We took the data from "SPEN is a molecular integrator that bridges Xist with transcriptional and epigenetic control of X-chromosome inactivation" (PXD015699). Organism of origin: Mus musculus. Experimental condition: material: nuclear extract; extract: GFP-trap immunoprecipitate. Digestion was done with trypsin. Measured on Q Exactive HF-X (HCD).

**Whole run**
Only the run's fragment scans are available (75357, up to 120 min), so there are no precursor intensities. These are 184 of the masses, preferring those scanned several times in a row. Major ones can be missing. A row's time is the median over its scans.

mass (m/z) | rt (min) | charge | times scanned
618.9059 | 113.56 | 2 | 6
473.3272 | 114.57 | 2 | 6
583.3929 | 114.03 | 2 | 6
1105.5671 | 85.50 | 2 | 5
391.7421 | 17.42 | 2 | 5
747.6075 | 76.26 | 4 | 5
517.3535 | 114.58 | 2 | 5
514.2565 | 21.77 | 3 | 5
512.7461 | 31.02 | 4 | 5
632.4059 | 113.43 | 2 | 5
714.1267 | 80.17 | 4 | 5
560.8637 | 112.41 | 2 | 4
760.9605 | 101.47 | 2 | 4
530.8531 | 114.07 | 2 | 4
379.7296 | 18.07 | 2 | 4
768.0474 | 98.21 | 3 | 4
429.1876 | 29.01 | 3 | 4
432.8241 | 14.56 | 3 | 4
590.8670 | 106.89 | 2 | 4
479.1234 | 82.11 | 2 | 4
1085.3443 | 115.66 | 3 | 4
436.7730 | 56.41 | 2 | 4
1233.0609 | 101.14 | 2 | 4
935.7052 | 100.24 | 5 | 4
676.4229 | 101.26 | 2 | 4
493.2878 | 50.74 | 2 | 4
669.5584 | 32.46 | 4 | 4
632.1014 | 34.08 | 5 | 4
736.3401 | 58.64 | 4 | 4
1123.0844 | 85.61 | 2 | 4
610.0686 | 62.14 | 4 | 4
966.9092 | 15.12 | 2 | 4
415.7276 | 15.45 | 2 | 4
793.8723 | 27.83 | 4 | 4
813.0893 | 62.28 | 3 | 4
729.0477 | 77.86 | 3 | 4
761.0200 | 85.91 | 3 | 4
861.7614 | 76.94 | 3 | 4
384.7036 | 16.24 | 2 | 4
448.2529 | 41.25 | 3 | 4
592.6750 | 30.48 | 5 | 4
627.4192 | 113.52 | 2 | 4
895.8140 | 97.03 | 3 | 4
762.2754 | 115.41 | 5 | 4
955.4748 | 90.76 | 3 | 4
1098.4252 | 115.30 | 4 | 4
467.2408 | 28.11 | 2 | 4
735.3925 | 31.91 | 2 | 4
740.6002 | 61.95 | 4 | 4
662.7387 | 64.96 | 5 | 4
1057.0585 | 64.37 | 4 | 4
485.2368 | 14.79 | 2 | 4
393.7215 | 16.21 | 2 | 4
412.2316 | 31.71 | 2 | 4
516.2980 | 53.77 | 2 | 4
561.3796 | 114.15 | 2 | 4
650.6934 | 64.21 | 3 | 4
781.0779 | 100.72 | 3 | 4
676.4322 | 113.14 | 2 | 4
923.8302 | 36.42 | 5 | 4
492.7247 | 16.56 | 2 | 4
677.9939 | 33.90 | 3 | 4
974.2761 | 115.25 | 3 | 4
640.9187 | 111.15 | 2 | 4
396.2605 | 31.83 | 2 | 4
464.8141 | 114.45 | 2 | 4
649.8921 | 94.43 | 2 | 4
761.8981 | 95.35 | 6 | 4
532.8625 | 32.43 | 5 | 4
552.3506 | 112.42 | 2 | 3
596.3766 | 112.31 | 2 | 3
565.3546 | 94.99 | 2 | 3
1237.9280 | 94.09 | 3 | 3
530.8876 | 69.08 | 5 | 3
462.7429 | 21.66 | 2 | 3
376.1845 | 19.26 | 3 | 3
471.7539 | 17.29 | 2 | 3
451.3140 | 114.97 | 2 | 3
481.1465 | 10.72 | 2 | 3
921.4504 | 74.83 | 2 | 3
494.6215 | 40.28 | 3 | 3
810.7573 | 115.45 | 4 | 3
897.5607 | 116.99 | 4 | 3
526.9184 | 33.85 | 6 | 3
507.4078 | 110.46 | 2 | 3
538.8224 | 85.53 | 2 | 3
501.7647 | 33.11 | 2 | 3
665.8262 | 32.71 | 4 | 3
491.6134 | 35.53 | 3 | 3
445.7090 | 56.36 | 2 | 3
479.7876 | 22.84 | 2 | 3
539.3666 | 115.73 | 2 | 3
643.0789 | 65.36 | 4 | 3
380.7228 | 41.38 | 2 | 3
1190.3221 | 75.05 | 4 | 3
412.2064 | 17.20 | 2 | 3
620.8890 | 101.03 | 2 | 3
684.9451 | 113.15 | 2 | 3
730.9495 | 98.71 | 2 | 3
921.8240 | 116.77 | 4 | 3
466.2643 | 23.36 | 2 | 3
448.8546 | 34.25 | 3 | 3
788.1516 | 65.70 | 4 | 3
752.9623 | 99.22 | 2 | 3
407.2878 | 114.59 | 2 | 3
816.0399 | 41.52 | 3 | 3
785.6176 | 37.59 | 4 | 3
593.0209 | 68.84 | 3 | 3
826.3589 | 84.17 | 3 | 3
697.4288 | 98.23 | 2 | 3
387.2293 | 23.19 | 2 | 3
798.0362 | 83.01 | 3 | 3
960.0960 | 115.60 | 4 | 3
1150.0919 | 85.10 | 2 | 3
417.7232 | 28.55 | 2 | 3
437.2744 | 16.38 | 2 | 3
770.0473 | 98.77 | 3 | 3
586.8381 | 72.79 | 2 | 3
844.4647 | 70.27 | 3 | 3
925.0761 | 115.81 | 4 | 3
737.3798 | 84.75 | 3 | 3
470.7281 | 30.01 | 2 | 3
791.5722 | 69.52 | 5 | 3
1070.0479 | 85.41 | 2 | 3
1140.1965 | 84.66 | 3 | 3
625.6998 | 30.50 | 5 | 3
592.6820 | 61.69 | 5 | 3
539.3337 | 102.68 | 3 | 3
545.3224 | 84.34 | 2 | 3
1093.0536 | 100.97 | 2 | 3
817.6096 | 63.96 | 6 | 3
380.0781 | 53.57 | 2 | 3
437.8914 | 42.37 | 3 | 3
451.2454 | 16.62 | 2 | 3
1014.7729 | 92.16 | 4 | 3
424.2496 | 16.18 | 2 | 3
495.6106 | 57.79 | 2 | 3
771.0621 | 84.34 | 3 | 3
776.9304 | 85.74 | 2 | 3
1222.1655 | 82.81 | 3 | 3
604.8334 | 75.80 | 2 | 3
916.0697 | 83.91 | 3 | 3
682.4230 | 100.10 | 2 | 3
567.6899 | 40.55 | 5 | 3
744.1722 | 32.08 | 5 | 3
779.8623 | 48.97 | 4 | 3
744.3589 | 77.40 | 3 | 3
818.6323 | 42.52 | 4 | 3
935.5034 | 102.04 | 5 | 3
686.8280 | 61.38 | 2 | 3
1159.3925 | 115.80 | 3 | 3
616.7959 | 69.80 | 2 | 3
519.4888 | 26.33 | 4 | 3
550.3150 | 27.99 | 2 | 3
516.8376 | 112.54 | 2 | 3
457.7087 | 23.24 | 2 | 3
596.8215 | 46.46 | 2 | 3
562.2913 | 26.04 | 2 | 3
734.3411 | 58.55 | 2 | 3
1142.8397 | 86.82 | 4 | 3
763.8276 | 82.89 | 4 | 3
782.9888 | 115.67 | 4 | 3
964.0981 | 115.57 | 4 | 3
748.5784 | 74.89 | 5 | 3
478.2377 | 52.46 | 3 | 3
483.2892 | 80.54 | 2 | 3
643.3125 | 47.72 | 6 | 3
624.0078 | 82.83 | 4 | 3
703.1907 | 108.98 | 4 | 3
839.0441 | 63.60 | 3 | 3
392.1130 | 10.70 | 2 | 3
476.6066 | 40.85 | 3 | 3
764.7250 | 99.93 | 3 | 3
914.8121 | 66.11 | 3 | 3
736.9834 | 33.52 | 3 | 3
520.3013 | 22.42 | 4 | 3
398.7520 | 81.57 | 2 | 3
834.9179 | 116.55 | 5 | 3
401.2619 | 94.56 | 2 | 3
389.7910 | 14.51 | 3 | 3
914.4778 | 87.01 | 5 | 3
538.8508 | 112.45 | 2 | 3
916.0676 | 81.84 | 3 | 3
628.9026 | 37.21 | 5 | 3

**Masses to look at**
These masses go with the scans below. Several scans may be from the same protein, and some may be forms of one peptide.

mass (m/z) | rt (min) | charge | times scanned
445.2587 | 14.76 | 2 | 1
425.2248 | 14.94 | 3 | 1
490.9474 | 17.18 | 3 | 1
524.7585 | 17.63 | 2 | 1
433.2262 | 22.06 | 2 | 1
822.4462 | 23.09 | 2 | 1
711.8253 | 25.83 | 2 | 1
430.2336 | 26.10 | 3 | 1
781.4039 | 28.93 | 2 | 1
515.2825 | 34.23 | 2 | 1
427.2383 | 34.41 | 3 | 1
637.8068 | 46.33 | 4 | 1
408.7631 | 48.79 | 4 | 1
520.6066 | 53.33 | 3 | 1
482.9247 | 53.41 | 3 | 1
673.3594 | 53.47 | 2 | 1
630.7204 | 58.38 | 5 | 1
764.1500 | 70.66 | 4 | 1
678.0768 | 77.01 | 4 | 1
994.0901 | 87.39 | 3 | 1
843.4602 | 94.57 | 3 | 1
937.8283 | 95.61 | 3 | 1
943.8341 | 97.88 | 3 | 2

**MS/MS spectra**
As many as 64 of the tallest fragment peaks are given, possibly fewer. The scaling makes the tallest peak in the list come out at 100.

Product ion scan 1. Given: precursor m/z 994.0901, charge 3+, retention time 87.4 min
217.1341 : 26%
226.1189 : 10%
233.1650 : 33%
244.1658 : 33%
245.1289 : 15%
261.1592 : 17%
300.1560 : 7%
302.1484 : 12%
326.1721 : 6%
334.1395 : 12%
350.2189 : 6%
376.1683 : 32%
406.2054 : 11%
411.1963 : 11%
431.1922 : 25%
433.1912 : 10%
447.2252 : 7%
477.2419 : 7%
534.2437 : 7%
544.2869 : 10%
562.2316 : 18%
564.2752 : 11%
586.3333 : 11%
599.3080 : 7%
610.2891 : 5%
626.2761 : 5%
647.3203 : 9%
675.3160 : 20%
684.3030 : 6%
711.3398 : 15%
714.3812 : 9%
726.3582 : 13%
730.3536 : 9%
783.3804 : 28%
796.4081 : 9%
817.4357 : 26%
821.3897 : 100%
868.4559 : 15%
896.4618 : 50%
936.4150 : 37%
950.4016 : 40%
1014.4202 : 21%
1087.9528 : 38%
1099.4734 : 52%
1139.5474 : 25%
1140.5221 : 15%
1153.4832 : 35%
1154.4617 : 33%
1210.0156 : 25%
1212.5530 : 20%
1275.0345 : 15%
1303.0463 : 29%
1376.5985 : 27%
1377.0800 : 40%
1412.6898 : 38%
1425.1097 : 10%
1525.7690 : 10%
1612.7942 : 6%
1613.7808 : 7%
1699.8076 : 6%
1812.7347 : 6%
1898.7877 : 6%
Peptide matches:
  MPFGELMFE[Dehydrated]SSSSCGW[Oxidation]VHGVCFSASGSR (30%)
  MPFGELMFE[Dehydrated]SSSSCGWVH[Oxidation]GVCFSASGSR (5%)
The site of the modification is ambiguous.
Source protein: Actin-related protein 2/3 complex subunit 1B (Arpc1b, Q9WV32), if the peptide is right
Ions assigned for the first candidate: internal-GEL 300.1560; y(3)-NH3 302.1484; internal-FGE 334.1395; b(3) 376.1683; y(4) 406.2054; internal-PFGE 431.1922; b(4) 433.1912; internal-FGEL 447.2252; y(5) 477.2419; b(5) 562.2316; y(6) 564.2752; a(6) 647.3203; b(6) 675.3160; y(7) 711.3398; y(19)-NH3++ 950.4016; y(20)++ 1014.4202; y(21)++ 1087.9528; y(22)++ 1153.4832; y(23)++ 1210.0156; y(25)++ 1303.0463; y(26)++ 1376.5985; y(27)++ 1425.1097; y(18)-NH3 1812.7347; y(19)-H2O 1898.7877

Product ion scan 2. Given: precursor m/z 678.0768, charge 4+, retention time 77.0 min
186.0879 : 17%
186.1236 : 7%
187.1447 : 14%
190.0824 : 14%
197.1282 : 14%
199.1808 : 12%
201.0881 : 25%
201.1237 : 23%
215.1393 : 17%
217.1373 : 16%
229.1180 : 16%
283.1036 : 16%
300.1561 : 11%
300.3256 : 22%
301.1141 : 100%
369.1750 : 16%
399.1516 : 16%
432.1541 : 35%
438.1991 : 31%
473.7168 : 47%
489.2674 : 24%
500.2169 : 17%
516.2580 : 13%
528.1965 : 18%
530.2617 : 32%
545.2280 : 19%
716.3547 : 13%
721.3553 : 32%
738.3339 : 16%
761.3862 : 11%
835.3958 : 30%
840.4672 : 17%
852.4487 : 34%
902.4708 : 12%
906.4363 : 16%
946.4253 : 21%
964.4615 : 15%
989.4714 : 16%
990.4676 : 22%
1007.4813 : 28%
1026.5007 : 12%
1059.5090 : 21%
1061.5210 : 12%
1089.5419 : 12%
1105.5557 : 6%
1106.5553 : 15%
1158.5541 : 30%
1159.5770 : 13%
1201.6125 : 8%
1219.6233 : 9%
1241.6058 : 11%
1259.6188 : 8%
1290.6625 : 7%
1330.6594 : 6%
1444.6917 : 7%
Peptide matches:
  DGQMLPGEDEPLHALVTANTMENVK (90%)
Source protein: Splicing factor 1 (Sf1, Q64213)
Ions assigned: b(3)-H2O 283.1036; b(3) 301.1141; internal-PGED 399.1516; b(4) 432.1541; y(4) 489.2674; internal-PGEDE 528.1965; b(5) 545.2280; y(6) 721.3553; y(7) 835.3958; y(8) 906.4363; y(9)-H2O 989.4714; y(9)-NH3 990.4676; y(9) 1007.4813; y(10) 1106.5553; y(11)-H2O 1201.6125; y(11) 1219.6233; y(12) 1290.6625

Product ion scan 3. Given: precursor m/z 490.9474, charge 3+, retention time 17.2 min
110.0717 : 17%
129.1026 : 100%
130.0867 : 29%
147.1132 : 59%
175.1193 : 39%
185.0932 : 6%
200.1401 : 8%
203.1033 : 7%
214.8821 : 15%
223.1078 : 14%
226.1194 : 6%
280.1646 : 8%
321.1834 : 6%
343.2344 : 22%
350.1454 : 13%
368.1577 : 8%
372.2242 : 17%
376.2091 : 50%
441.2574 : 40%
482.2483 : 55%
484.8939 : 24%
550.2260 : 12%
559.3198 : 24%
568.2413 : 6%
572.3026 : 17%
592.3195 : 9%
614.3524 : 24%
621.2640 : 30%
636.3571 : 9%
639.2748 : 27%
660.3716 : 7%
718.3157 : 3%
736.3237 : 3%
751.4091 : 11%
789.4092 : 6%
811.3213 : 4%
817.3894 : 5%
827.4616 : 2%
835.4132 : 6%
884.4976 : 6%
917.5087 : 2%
Peptide matches:
  AKKPEKETPSSIR (99%)
Source protein: DNA ligase 1 (Lig1, P37913)
Ions assigned: y(1) 175.1193; b(2) 200.1401; y(5)++ 280.1646; y(5) 559.3198; y(10)++ 572.3026; b(11)++ 592.3195; y(11)++ 636.3571; y(6) 660.3716; y(7) 789.4092; y(8) 917.5087

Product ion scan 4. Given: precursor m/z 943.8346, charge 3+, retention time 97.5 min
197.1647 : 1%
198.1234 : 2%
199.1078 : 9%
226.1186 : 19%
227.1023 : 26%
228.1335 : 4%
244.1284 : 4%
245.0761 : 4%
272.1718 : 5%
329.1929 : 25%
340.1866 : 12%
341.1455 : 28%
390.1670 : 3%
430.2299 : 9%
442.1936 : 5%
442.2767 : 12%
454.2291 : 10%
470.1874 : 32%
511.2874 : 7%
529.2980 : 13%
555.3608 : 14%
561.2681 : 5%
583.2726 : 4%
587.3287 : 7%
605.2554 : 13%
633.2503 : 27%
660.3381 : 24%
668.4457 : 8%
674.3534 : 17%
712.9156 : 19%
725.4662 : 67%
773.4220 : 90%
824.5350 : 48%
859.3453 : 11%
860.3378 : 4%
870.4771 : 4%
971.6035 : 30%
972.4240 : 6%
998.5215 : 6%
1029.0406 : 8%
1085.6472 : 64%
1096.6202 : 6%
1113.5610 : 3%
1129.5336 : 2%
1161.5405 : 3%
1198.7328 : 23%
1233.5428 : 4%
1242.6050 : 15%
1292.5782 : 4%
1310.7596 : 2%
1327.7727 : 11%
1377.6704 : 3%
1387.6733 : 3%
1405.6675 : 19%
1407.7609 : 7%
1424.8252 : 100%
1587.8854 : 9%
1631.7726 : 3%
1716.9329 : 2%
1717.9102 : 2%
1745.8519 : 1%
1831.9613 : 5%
Peptide matches:
  VSDKVMIPQDEYPEINFVGLLIGPR (99%)
Source protein: Splicing factor 1 (Sf1, Q64213)
Ions assigned: internal-PQ-CO 198.1234; internal-PE-CO 199.1078; internal-PQ 226.1186; internal-PE 227.1023; internal-IN 228.1335; internal-DK 244.1284; internal-DE 245.0761; y(2) 272.1718; y(3) 329.1929; internal-PEI 340.1866; internal-PQD 341.1455; internal-EYP 390.1670; b(4) 430.2299; y(4) 442.2767; internal-IPQD 454.2291; internal-PQDE 470.1874; b(5)-H2O 511.2874; b(5) 529.2980; y(5) 555.3608; internal-PQDEY 633.2503; b(6) 660.3381; y(6) 668.4457; y(13)++ 712.9156; y(7) 725.4662; b(7) 773.4220; y(8) 824.5350; b(8) 870.4771; y(9) 971.6035; y(18)++ 1029.0406; y(10) 1085.6472; b(10) 1113.5610; y(11) 1198.7328; b(11) 1242.6050; y(12) 1327.7727; a(12) 1377.6704; b(12) 1405.6675; y(13) 1424.8252; y(14) 1587.8854; b(14) 1631.7726; y(15) 1716.9329; y(16) 1831.9613

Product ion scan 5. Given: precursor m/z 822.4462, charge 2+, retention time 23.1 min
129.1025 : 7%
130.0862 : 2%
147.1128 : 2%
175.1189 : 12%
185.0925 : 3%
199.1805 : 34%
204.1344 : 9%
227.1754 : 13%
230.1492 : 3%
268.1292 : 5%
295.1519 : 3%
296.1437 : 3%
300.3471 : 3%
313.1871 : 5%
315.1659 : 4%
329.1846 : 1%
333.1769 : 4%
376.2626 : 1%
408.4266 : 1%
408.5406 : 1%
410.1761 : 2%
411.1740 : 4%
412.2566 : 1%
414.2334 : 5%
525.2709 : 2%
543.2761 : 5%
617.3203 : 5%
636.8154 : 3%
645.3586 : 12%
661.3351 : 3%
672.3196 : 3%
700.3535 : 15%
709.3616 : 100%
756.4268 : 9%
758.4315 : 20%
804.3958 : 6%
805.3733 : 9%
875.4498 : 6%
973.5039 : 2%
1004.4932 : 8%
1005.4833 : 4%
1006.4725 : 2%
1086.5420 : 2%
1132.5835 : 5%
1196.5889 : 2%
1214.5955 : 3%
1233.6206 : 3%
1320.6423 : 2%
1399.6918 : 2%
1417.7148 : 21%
Peptide matches:
  IIPSTKEETPSKEGK (99%)
Source protein: MAGUK p55 subfamily member 7 (Mpp7, Q8BVD5)
Ions assigned: y(1)-H2O 129.1025; y(1)-NH3 130.0862; y(1) 147.1128; internal-PS 185.0925; a(2) 199.1805; y(2) 204.1344; b(2) 227.1754; internal-TK 230.1492; internal-PSK 313.1871; y(3)-H2O 315.1659; y(3) 333.1769; internal-PSTK 414.2334; internal-PSTKE 543.2761; y(11)++ 617.3203; y(6) 645.3586; internal-PSTKEE 672.3196; y(13)-H2O++ 700.3535; y(13)++ 709.3616; y(8) 875.4498; y(9) 1004.4932; y(10) 1132.5835; y(11) 1233.6206; y(13) 1417.7148

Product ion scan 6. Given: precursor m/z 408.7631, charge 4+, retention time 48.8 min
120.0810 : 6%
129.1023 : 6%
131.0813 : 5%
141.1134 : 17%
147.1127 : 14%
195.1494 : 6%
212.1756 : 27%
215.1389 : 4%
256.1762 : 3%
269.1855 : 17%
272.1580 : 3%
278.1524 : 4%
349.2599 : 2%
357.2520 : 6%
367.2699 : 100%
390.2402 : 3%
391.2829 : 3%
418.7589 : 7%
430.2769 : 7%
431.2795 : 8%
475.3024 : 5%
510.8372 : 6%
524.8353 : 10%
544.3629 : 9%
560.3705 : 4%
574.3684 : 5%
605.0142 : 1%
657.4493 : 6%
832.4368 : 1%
Peptide matches:
  LALRRPEIVVQPLK (90%)
Source protein: MAGUK p55 subfamily member 7 (Mpp7, Q8BVD5)
Ions assigned: y(1)-H2O 129.1023; y(1) 147.1127; y(3) 357.2520; b(7)++ 418.7589; b(8)++ 475.3024; b(9)++ 524.8353; b(10)++ 574.3684

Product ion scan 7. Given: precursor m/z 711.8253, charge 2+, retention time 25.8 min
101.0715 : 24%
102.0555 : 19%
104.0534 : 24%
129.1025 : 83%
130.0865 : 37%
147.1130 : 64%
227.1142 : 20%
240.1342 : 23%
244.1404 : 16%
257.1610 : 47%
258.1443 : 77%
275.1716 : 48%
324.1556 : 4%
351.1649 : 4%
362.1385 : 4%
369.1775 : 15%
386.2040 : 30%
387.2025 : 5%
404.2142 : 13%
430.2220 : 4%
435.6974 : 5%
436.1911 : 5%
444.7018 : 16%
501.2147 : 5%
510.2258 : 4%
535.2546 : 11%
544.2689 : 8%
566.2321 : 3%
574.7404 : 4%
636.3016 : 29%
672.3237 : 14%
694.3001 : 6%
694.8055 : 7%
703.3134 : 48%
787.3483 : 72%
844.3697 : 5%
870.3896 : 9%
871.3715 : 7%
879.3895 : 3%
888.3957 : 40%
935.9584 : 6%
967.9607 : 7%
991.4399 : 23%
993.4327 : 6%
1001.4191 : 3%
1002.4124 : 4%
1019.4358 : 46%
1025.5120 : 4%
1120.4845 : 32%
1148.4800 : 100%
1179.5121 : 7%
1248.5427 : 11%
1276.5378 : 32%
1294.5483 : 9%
Peptide matches:
  SRWNQDTMEQK (99%)
Source protein: Splicing factor 1 (Sf1, Q64213)
Ions assigned: imm. Q 101.0715; imm. E 102.0555; imm. M 104.0534; y(1)-H2O 129.1025; y(1)-NH3 130.0865; y(1) 147.1130; b(2)-NH3 227.1142; b(2) 244.1404; y(2)-H2O 257.1610; y(2)-NH3 258.1443; y(2) 275.1716; internal-TME 362.1385; y(3)-H2O 386.2040; y(3) 404.2142; b(3) 430.2220; b(7)-H2O++ 435.6974; b(7)-NH3++ 436.1911; b(7)++ 444.7018; b(8)-H2O++ 501.2147; b(8)++ 510.2258; y(4) 535.2546; b(9)-NH3++ 566.2321; b(9)++ 574.7404; y(5) 636.3016; b(5) 672.3237; precursor-NH3++ 703.3134; b(6) 787.3483; b(7)-H2O 870.3896; b(7)-NH3 871.3715; y(7) 879.3895; b(7) 888.3957; a(8) 991.4399; y(8) 993.4327; b(8)-H2O 1001.4191; b(8)-NH3 1002.4124; b(8) 1019.4358; a(9) 1120.4845; b(9) 1148.4800; y(9) 1179.5121; a(10) 1248.5427; b(10) 1276.5378

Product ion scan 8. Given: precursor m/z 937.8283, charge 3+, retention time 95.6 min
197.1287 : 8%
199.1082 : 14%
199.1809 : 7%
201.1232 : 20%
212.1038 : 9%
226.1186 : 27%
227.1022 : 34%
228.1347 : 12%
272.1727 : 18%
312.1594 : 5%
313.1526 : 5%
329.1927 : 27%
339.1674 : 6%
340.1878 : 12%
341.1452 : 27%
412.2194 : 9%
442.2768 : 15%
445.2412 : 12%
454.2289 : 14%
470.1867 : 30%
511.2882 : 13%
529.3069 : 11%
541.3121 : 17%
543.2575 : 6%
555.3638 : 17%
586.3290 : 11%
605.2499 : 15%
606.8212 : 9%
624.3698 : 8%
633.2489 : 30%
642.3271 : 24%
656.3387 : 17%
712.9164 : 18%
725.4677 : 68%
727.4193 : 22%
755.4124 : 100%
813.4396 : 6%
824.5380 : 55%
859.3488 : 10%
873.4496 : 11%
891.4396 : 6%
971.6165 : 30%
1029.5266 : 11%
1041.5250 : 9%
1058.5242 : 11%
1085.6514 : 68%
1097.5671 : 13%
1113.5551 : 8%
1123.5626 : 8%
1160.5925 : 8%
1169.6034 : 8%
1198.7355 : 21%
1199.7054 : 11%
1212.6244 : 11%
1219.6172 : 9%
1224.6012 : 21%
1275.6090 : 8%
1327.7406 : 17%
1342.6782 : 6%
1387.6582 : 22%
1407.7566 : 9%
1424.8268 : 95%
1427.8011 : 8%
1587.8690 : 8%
Peptide matches: no reliable match

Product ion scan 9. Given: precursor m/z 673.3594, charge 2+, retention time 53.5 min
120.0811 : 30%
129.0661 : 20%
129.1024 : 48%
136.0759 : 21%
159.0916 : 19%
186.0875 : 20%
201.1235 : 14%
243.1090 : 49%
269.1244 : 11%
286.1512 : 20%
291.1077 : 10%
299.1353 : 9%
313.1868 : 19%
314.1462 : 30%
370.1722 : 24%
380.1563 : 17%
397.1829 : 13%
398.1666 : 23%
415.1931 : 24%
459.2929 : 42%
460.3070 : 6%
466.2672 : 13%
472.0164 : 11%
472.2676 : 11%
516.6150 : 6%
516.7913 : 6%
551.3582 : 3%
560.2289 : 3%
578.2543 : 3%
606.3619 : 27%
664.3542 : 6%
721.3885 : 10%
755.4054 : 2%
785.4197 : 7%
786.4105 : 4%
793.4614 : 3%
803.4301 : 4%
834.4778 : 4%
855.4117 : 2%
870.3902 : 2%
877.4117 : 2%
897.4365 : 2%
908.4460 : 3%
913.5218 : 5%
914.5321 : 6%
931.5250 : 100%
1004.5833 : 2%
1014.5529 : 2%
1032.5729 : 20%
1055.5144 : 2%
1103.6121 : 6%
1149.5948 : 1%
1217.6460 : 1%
Peptide matches:
  GANATPLDFPSKK (99%)
Source protein: Splicing factor 1 (Sf1, Q64213)
Ions assigned: imm. F 120.0811; b(2) 129.0661; y(1)-H2O 129.1024; internal-AN 186.0875; b(3) 243.1090; a(4) 286.1512; internal-PSK 313.1868; b(4) 314.1462; b(5)-H2O 397.1829; b(5)-NH3 398.1666; b(5) 415.1931; y(4) 459.2929; y(8)++ 466.2672; y(9)++ 516.7913; y(5) 606.3619; precursor-H2O++ 664.3542; y(6) 721.3885; y(7) 834.4778; y(8)-H2O 913.5218; y(8)-H2O isotope 914.5321; y(8) 931.5250; y(9) 1032.5729; y(10) 1103.6121; y(11) 1217.6460

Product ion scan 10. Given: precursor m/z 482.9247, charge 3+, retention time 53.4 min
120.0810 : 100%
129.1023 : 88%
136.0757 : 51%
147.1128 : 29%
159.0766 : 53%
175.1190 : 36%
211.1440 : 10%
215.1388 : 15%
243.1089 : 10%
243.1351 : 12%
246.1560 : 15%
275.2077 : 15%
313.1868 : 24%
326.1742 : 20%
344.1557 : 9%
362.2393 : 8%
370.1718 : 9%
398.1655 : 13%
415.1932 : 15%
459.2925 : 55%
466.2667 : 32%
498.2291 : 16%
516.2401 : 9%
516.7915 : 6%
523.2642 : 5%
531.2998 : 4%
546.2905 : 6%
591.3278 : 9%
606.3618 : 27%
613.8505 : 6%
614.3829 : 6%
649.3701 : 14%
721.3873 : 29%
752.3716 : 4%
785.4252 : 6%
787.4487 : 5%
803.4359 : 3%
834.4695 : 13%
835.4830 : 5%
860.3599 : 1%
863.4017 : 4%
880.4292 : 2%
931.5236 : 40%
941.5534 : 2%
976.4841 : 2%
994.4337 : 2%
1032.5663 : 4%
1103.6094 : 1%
Relative to scan 9, the neutral mass is about 101.05 Da heavier. Shared peaks include scan 9's y(5), y(6), y(7), y(8), y(8)++, y(9), y(9)++ and y(10). Shifted by that mass: scan 9's b(3) to 344.1557 (b(4) here), b(4) to 415.1932 (b(5) here), b(5) to 516.2401 (b(6) here).
Peptide matches:
  TGANATPLDFPSKK (99%)
Source protein: Splicing factor 1 (Sf1, Q64213)
Ions assigned: imm. F 120.0810; y(1)-H2O 129.1023; y(1) 147.1128; b(2) 159.0766; internal-PL 211.1440; internal-GAN 243.1089; y(2) 275.2077; internal-PSK 313.1868; b(4) 344.1557; y(3) 362.2393; b(5)-NH3 398.1655; b(5) 415.1932; y(4) 459.2925; y(8)++ 466.2667; b(6)-H2O 498.2291; b(6) 516.2401; y(9)++ 516.7915; y(5) 606.3618; y(6) 721.3873; y(7) 834.4695; y(8) 931.5236; y(9) 1032.5663; y(10) 1103.6094

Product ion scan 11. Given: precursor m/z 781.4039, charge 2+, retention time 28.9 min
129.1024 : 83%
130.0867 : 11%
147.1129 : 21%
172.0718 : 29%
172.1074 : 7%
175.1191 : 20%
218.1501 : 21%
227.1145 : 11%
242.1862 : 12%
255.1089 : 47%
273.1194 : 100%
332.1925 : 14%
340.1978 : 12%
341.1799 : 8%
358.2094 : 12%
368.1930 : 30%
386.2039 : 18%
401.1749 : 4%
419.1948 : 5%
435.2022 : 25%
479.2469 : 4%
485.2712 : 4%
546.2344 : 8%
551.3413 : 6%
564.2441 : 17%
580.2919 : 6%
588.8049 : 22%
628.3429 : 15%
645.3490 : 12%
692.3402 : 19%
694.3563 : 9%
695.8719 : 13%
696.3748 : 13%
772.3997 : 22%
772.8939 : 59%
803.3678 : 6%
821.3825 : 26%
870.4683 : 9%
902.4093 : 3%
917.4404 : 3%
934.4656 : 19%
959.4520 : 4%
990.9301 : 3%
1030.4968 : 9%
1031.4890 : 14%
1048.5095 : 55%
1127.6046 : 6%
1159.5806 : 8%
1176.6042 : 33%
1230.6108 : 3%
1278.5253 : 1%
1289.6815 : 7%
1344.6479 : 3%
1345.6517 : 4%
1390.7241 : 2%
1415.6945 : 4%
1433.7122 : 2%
Peptide matches:
  GNTLKNIEKECNAK (99%)
Source protein: Splicing factor 1 (Sf1, Q64213)
Ions assigned: y(1)-H2O 129.1024; y(1)-NH3 130.0867; y(1) 147.1129; b(2) 172.0718; y(2) 218.1501; internal-LK 242.1862; b(3)-H2O 255.1089; b(3) 273.1194; y(3) 332.1925; a(4) 358.2094; b(4)-H2O 368.1930; b(4) 386.2039; y(4) 435.2022; internal-KNIE 485.2712; y(5)-H2O 546.2344; y(5) 564.2441; y(10)-NH3++ 580.2919; y(10)++ 588.8049; b(6) 628.3429; y(11)++ 645.3490; y(6) 692.3402; y(12)++ 695.8719; y(12)++ isotope 696.3748; precursor-H2O++ 772.3997; precursor-NH3++ 772.8939; y(7)-H2O 803.3678; y(7) 821.3825; b(8) 870.4683; y(8)-NH3 917.4404; y(8) 934.4656; y(9)-H2O 1030.4968; y(9)-NH3 1031.4890; y(9) 1048.5095; b(10) 1127.6046; y(10)-NH3 1159.5806; y(10) 1176.6042; b(11) 1230.6108; y(11) 1289.6815; b(12) 1344.6479; b(12) isotope 1345.6517; y(12) 1390.7241; b(13) 1415.6945

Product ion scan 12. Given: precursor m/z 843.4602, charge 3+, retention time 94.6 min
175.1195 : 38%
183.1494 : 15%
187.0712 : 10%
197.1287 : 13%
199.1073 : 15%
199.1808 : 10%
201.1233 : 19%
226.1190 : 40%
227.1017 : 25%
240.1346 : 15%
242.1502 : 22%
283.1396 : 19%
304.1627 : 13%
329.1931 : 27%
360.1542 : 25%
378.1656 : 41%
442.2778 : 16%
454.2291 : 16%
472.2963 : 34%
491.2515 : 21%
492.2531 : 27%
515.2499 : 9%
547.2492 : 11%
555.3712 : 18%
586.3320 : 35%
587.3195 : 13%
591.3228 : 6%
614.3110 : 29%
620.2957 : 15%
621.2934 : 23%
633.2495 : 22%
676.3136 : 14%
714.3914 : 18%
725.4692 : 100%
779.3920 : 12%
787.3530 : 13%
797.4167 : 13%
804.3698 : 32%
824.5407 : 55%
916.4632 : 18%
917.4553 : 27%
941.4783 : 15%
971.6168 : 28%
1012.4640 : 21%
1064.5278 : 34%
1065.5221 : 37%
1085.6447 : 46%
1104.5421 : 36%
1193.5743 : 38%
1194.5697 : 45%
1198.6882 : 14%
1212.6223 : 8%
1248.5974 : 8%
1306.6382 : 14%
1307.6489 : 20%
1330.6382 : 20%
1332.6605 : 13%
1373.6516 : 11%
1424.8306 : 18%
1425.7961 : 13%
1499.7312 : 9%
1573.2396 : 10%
Against scan 4, the neutral mass is about 301.12 Da lighter. Recurring here: that scan's y(3), y(4), y(7), y(8), y(10) and y(13). Shifted by that mass: scan 4's b(7) to 472.2963 (b(4) here), b(11) to 941.4783 (b(8) here), b(12) to 1104.5421 (b(9) here), b(14) to 1330.6382 (b(11) here).
Peptide matches:
  KVMIPQDEYPEINFVGLLIGPR (99%)
Source protein: Splicing factor 1 (Sf1, Q64213)
Ions assigned: y(1) 175.1195; y(3) 329.1931; y(4) 442.2778; internal-IPQD 454.2291; b(4) 472.2963; internal-PQDEY 633.2495; y(7) 725.4692; b(13)++ 779.3920; y(8) 824.5407; b(8) 941.4783; y(10) 1085.6447; b(9) 1104.5421; b(11) 1330.6382; y(13) 1424.8306

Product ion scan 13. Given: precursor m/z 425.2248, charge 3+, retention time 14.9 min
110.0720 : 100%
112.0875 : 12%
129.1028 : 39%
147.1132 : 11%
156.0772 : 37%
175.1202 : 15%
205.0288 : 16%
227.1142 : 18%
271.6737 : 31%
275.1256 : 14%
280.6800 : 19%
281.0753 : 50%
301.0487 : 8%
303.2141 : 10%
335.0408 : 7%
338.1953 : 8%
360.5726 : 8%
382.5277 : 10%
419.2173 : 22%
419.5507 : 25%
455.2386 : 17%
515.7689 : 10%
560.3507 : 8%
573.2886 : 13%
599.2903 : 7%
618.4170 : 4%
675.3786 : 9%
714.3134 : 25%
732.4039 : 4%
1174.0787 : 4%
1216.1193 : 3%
Peptide matches:
  SRPNSGDEKRK (99%)
Source protein: Cytokine-like nuclear factor N-PAC (Glyr1, Q922P9)
Ions assigned: imm. R-NH3 112.0875; y(1)-H2O 129.1028; y(1) 147.1132; b(2)-NH3 227.1142; y(4)-H2O++ 271.6737; y(4)++ 280.6800; y(2) 303.2141; y(5)++ 338.1953; precursor-H2O+++ 419.2173; precursor-NH3+++ 419.5507; b(4) 455.2386; y(9)++ 515.7689; y(4) 560.3507; b(6) 599.2903; y(5) 675.3786; b(7) 714.3134; y(6) 732.4039

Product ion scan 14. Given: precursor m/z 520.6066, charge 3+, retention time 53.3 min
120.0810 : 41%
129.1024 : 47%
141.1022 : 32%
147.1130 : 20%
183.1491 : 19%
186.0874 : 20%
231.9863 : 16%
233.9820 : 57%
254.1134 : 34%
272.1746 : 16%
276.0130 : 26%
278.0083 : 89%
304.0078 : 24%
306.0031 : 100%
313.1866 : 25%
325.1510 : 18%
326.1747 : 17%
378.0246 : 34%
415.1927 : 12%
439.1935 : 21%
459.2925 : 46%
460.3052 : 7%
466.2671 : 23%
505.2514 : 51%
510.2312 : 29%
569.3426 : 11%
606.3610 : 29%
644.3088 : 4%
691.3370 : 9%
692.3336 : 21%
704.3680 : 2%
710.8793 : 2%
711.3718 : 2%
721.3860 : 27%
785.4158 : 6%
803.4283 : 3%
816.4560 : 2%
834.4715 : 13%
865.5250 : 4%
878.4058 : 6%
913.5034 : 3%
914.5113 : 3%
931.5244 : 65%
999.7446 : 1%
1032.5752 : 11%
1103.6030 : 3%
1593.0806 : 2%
Compared with scan 10, the neutral mass is about 113.05 Da heavier. Recurring here: scan 10's y(4), y(5), y(6), y(7), y(8), y(8)++, y(9) and y(10).
Peptide matches:
  [Acetyl]-ATGANATPLDFPSKK (99%)
Source protein: Splicing factor 1 (Sf1, Q64213)
Ions assigned: imm. F 120.0810; y(1)-H2O 129.1024; y(1) 147.1130; b(3)-H2O 254.1134; internal-PSK 313.1866; b(4)-H2O 325.1510; b(5)-H2O 439.1935; y(4) 459.2925; y(8)++ 466.2671; b(6)-H2O 510.2312; y(5) 606.3610; y(6)-NH3 704.3680; y(6) 721.3860; y(7)-H2O 816.4560; y(7) 834.4715; y(8) 931.5244; y(9) 1032.5752; y(10) 1103.6030

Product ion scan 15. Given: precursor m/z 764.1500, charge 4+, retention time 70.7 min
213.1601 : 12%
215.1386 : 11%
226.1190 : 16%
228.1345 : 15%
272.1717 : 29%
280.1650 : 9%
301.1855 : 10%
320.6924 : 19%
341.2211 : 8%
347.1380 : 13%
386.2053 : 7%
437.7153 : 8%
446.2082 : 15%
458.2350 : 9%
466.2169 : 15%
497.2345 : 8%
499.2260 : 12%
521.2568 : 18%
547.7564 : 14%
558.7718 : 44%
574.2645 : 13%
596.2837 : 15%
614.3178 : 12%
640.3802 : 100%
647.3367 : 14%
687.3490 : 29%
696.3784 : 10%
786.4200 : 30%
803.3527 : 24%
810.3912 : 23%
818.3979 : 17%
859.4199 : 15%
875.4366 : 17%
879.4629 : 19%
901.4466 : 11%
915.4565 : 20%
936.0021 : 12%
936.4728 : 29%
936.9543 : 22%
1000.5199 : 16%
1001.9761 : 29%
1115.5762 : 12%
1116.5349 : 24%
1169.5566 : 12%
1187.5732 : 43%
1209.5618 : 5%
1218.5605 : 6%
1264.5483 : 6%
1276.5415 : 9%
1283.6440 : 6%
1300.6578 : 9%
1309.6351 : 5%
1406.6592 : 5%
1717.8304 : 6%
Peptide matches:
  SRWNQDTMEQKTVIPGMPTVIPPGLTR as its M+1 isotope (60%)
Source protein: Splicing factor 1 (Sf1, Q64213), if the peptide is right
Ions assigned: y(6)++ 320.6924; internal-EQK 386.2053; y(6) 640.3802; b(14)++ 859.4199; b(17)++ 1001.9761; b(10) 1276.5415; b(14) 1717.8304

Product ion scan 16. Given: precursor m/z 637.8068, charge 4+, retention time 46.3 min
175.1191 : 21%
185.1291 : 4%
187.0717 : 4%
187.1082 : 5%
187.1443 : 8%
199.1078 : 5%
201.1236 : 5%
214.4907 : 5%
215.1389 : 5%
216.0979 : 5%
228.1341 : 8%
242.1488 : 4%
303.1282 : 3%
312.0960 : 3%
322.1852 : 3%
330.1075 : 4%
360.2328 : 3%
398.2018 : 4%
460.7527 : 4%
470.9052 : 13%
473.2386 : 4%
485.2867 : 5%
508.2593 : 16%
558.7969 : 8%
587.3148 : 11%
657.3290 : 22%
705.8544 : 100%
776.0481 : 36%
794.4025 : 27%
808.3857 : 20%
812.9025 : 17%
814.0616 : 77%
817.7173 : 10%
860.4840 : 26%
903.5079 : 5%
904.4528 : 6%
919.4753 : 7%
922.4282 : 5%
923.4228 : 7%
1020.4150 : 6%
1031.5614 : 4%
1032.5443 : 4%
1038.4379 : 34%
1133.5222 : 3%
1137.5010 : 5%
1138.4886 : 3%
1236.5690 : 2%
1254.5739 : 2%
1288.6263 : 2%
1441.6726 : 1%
Peptide matches:
  KSEQYDTADVPTYEEVTPYRR as its M+1 isotope (90%)
Source protein: MAGUK p55 subfamily member 7 (Mpp7, Q8BVD5)
Ions assigned: y(1) 175.1191; internal-AD 187.0717; b(2)-NH3 199.1078; internal-VT 201.1236; y(7)++ 460.7527; y(11)+++ 470.9052; b(4) 473.2386; y(10)++ 657.3290; y(11)++ 705.8544; y(13)++ 812.9025; b(9) 1038.4379; b(10) 1137.5010

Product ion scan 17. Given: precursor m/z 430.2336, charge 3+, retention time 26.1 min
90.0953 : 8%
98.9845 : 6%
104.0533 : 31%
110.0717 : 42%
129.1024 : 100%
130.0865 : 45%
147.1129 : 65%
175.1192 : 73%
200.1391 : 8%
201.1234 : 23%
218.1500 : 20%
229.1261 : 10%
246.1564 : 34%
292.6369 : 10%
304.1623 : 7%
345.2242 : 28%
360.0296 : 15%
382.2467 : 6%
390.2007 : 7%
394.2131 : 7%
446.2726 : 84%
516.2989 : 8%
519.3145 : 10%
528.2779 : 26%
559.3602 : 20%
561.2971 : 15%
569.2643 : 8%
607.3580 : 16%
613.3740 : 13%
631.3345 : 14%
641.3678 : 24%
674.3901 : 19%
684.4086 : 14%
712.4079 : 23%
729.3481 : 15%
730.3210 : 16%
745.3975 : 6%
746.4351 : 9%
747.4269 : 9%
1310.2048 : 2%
Peptide matches:
  KDEQTGAITVAR (90%)
Source protein: MAGUK p55 subfamily member 7 (Mpp7, Q8BVD5)
Ions assigned: y(1) 175.1192; y(2) 246.1564; b(5)-H2O++ 292.6369; y(3) 345.2242; y(4) 446.2726; y(5) 559.3602

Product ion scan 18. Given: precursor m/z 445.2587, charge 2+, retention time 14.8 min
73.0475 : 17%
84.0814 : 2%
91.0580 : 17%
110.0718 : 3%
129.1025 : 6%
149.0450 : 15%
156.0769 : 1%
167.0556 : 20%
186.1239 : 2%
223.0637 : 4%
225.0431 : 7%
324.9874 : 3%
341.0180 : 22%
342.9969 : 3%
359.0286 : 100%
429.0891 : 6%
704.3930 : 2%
Peptide matches:
  GKGSVKEGK (60%)
Source protein: Splicing factor 1 (Sf1, Q64213), if the peptide is right
Ions assigned: imm. K-NH3 84.0814; y(1)-H2O 129.1025; b(2) 186.1239; y(7) 704.3930

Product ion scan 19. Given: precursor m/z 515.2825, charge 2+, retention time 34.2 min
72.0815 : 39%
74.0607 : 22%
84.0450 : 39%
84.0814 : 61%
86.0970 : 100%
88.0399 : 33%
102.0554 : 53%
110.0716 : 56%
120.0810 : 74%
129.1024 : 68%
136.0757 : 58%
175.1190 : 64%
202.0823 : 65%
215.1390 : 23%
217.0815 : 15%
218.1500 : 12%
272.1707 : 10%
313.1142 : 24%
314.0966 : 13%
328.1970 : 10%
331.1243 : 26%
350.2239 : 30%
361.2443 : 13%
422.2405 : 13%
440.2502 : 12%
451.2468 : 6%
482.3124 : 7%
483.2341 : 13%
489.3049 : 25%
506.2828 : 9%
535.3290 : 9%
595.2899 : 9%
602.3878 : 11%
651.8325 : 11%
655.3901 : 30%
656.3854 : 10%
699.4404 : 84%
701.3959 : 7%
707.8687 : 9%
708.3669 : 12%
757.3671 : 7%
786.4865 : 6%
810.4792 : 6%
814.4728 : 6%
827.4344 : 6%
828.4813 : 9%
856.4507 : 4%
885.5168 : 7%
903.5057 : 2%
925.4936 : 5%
Peptide matches:
  NSEPLGATIK (99%)
Source protein: MAGUK p55 subfamily member 7 (Mpp7, Q8BVD5)
Ions assigned: imm. T 74.0607; imm. E-H2O 84.0450; imm. K-NH3 84.0814; imm. L/I 86.0970; imm. E 102.0554; y(1)-H2O 129.1024; b(2) 202.0823; b(3)-H2O 313.1142; b(3)-NH3 314.0966; b(3) 331.1243; y(7)++ 350.2239; y(3) 361.2443; internal-PLGAT 440.2502; y(5) 489.3049; precursor-H2O++ 506.2828; y(6) 602.3878; y(7) 699.4404; y(8)-H2O 810.4792; y(8) 828.4813

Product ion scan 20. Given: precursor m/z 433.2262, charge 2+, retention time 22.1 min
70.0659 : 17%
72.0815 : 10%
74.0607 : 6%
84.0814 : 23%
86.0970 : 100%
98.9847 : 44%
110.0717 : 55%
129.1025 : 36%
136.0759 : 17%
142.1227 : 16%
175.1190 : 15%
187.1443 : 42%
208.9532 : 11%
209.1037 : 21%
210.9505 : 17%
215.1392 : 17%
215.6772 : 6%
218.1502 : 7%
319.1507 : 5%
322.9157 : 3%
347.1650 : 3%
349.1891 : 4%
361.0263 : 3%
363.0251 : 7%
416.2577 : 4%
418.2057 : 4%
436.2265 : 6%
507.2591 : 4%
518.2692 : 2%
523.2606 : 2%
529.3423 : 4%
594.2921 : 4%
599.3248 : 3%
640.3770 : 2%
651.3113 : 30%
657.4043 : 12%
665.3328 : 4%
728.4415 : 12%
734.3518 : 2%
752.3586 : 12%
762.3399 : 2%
Peptide matches:
  LTGSASMAK (99%)
Source protein: DNA ligase 1 (Lig1, P37913)
Ions assigned: imm. T 74.0607; imm. K-NH3 84.0814; imm. L/I 86.0970; y(1)-H2O 129.1025; a(2) 187.1443; b(2) 215.1392; y(2) 218.1502; y(3) 349.1891; y(4)-H2O 418.2057; y(4) 436.2265; y(5) 507.2591; y(6) 594.2921; y(7) 651.3113; y(8)-H2O 734.3518; y(8) 752.3586

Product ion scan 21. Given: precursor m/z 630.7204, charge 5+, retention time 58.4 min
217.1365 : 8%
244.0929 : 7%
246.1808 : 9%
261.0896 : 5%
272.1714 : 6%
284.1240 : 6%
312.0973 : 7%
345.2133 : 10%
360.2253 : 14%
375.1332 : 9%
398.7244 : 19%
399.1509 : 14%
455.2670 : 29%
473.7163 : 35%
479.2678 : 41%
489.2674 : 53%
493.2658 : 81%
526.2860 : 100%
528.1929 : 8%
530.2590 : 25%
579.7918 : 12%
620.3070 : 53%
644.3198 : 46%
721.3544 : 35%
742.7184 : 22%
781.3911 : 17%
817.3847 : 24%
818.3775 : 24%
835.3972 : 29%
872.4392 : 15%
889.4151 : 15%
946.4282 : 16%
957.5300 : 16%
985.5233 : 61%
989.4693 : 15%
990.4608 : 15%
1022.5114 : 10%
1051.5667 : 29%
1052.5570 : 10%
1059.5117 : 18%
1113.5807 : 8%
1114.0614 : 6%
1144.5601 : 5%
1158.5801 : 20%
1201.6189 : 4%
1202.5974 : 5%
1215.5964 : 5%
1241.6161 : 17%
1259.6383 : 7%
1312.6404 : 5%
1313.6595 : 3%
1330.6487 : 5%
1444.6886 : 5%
Compared with scan 2, this peptide measures about 440.29 Da heavier. The peaks in common include that scan's y(4), y(6) and y(7). Shifted by that mass: that scan's b(4) to 872.4392 (b(8) here), b(5) to 985.5233 (b(9) here).
Peptide matches:
  VGRKDGQMLPGEDEPLHALVTANTMENVK (90%)
Source protein: Splicing factor 1 (Sf1, Q64213)
Ions assigned: internal-EN 244.0929; y(2) 246.1808; internal-ME 261.0896; internal-PGE 284.1240; y(3) 360.2253; internal-MEN 375.1332; internal-PGED 399.1509; y(4) 489.2674; b(9)++ 493.2658; internal-PGEDE 528.1929; y(5) 620.3070; b(18)+++ 644.3198; y(6) 721.3544; y(7)-H2O 817.3847; y(7)-NH3 818.3775; y(7) 835.3972; b(8) 872.4392; y(8)-NH3 889.4151; a(9) 957.5300; b(9) 985.5233; y(9)-H2O 989.4693; y(9)-NH3 990.4608; b(19)++ 1022.5114; b(21)-NH3++ 1114.0614; y(11)-H2O 1201.6189; y(11)-NH3 1202.5974

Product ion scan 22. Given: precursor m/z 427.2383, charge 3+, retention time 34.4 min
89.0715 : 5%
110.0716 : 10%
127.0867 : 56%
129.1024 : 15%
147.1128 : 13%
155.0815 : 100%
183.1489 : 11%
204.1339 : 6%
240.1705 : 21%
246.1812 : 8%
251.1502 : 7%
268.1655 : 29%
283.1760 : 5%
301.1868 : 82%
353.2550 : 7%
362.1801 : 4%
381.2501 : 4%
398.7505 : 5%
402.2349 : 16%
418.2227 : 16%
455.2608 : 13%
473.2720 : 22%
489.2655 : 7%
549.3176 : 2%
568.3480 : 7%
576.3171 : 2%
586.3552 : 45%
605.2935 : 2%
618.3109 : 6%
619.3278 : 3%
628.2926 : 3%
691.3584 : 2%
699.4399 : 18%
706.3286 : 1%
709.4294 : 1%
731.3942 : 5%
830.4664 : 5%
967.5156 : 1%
Peptide matches:
  AQIHVLEGGEVK (90%)
Source protein: DNA ligase 1 (Lig1, P37913)
Ions assigned: imm. H 110.0716; y(1)-H2O 129.1024; y(1) 147.1128; y(2) 246.1812; y(5) 489.2655; b(5) 549.3176; y(6) 618.3109; y(7) 731.3942; y(8) 830.4664; y(9) 967.5156
Likely also present: GPILATPGK, 2+, precursor 427.26. Ions: b(2) 155.0815; y(2) 204.1339; b(3) 268.1655; y(3) 301.1868; b(4) 381.2501; y(4) 402.2349; y(5) 473.2720; y(6) 586.3552; y(7) 699.4399

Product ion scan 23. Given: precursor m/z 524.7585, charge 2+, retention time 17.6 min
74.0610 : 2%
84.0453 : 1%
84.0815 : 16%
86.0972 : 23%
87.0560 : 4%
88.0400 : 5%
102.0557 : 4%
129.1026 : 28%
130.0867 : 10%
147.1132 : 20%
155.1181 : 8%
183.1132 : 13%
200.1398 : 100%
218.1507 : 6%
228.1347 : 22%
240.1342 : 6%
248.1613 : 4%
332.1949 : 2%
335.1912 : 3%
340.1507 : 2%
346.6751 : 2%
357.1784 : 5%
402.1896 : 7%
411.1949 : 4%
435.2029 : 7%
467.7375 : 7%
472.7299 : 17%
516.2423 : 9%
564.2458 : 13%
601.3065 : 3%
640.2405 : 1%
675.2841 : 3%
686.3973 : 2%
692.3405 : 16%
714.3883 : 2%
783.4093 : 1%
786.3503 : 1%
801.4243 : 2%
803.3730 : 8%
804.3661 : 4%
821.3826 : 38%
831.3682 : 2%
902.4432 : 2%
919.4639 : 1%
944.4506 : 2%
Compared with scan 11, the neutral mass is about 513.29 Da lighter. The peaks in common include that scan's y(1), y(2), y(3), y(4), y(5), y(6) and y(7). Moved by the same mass: that scan's b(8) to 357.1784 (b(3) here), b(12) to 831.3682 (b(7) here).
Peptide matches:
  NIEKECNAK (99%)
Source protein: Splicing factor 1 (Sf1, Q64213)
Ions assigned: imm. E-H2O 84.0453; imm. K-NH3 84.0815; imm. L/I 86.0972; a(1) 87.0560; imm. E 102.0557; y(1)-H2O 129.1026; y(1)-NH3 130.0867; y(1) 147.1132; a(2) 200.1398; y(2) 218.1507; b(2) 228.1347; y(3) 332.1949; b(3)-NH3 340.1507; y(6)++ 346.6751; b(3) 357.1784; y(7)-H2O++ 402.1896; y(7)++ 411.1949; y(4) 435.2029; y(8)++ 467.7375; precursor-NH3++ 516.2423; y(5) 564.2458; y(6) 692.3405; y(7)-H2O 803.3730; y(7) 821.3826; b(7) 831.3682

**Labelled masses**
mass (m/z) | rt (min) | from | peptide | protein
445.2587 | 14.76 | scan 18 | GKGSVKEGK (uncertain) | Sf1, if the peptide is right
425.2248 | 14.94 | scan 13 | SRPNSGDEKRK | Glyr1
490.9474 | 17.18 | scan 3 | AKKPEKETPSSIR | Lig1
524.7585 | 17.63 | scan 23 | NIEKECNAK | Sf1
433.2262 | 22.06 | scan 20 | LTGSASMAK | Lig1
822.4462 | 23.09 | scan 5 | IIPSTKEETPSKEGK | Mpp7
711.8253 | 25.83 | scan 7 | SRWNQDTMEQK | Sf1
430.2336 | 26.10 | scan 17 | KDEQTGAITVAR | Mpp7
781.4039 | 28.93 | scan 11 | GNTLKNIEKECNAK | Sf1
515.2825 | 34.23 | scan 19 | NSEPLGATIK | Mpp7
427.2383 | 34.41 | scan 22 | AQIHVLEGGEVK | Lig1
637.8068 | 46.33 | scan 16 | KSEQYDTADVPTYEEVTPYRR as its M+1 isotope | Mpp7
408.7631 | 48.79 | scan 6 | LALRRPEIVVQPLK | Mpp7
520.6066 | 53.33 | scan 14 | [Acetyl]-ATGANATPLDFPSKK | Sf1
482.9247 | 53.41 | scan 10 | TGANATPLDFPSKK | Sf1
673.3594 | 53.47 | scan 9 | GANATPLDFPSKK | Sf1
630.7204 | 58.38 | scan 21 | VGRKDGQMLPGEDEPLHALVTANTMENVK | Sf1
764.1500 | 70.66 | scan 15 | SRWNQDTMEQKTVIPGMPTVIPPGLTR as its M+1 isotope (uncertain) | Sf1, if the peptide is right
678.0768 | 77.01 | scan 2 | DGQMLPGEDEPLHALVTANTMENVK | Sf1
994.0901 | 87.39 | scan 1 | MPFGELMFE[Dehydrated]SSSSCGW[Oxidation]VHGVCFSASGSR (only a guess) | Arpc1b, if the peptide is right
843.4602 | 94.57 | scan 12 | KVMIPQDEYPEINFVGLLIGPR | Sf1
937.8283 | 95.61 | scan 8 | not assigned | -
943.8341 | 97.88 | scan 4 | VSDKVMIPQDEYPEINFVGLLIGPR | Sf1

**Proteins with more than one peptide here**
- Scans 2, 4, 7, 9, 10, 11, 12, 14, 21 and 23: 10 peptides of Splicing factor 1 (Sf1, Q64213). These scans cover residues 2-16, 20-30, 136-174 and 188-216 of its 653 residues. Scans 15 and 18 may belong here too.
- Scans 3, 20 and 22: 3 peptides of DNA ligase 1 (Lig1, P37913). These scans cover residues 17-29, 412-420 and 572-583 of its 916 residues.
- Scans 5, 6, 16, 17 and 19: 5 peptides of MAGUK p55 subfamily member 7 (Mpp7, Q8BVD5). These scans cover residues 145-166, 216-230, 298-311 and 342-362 of its 576 residues.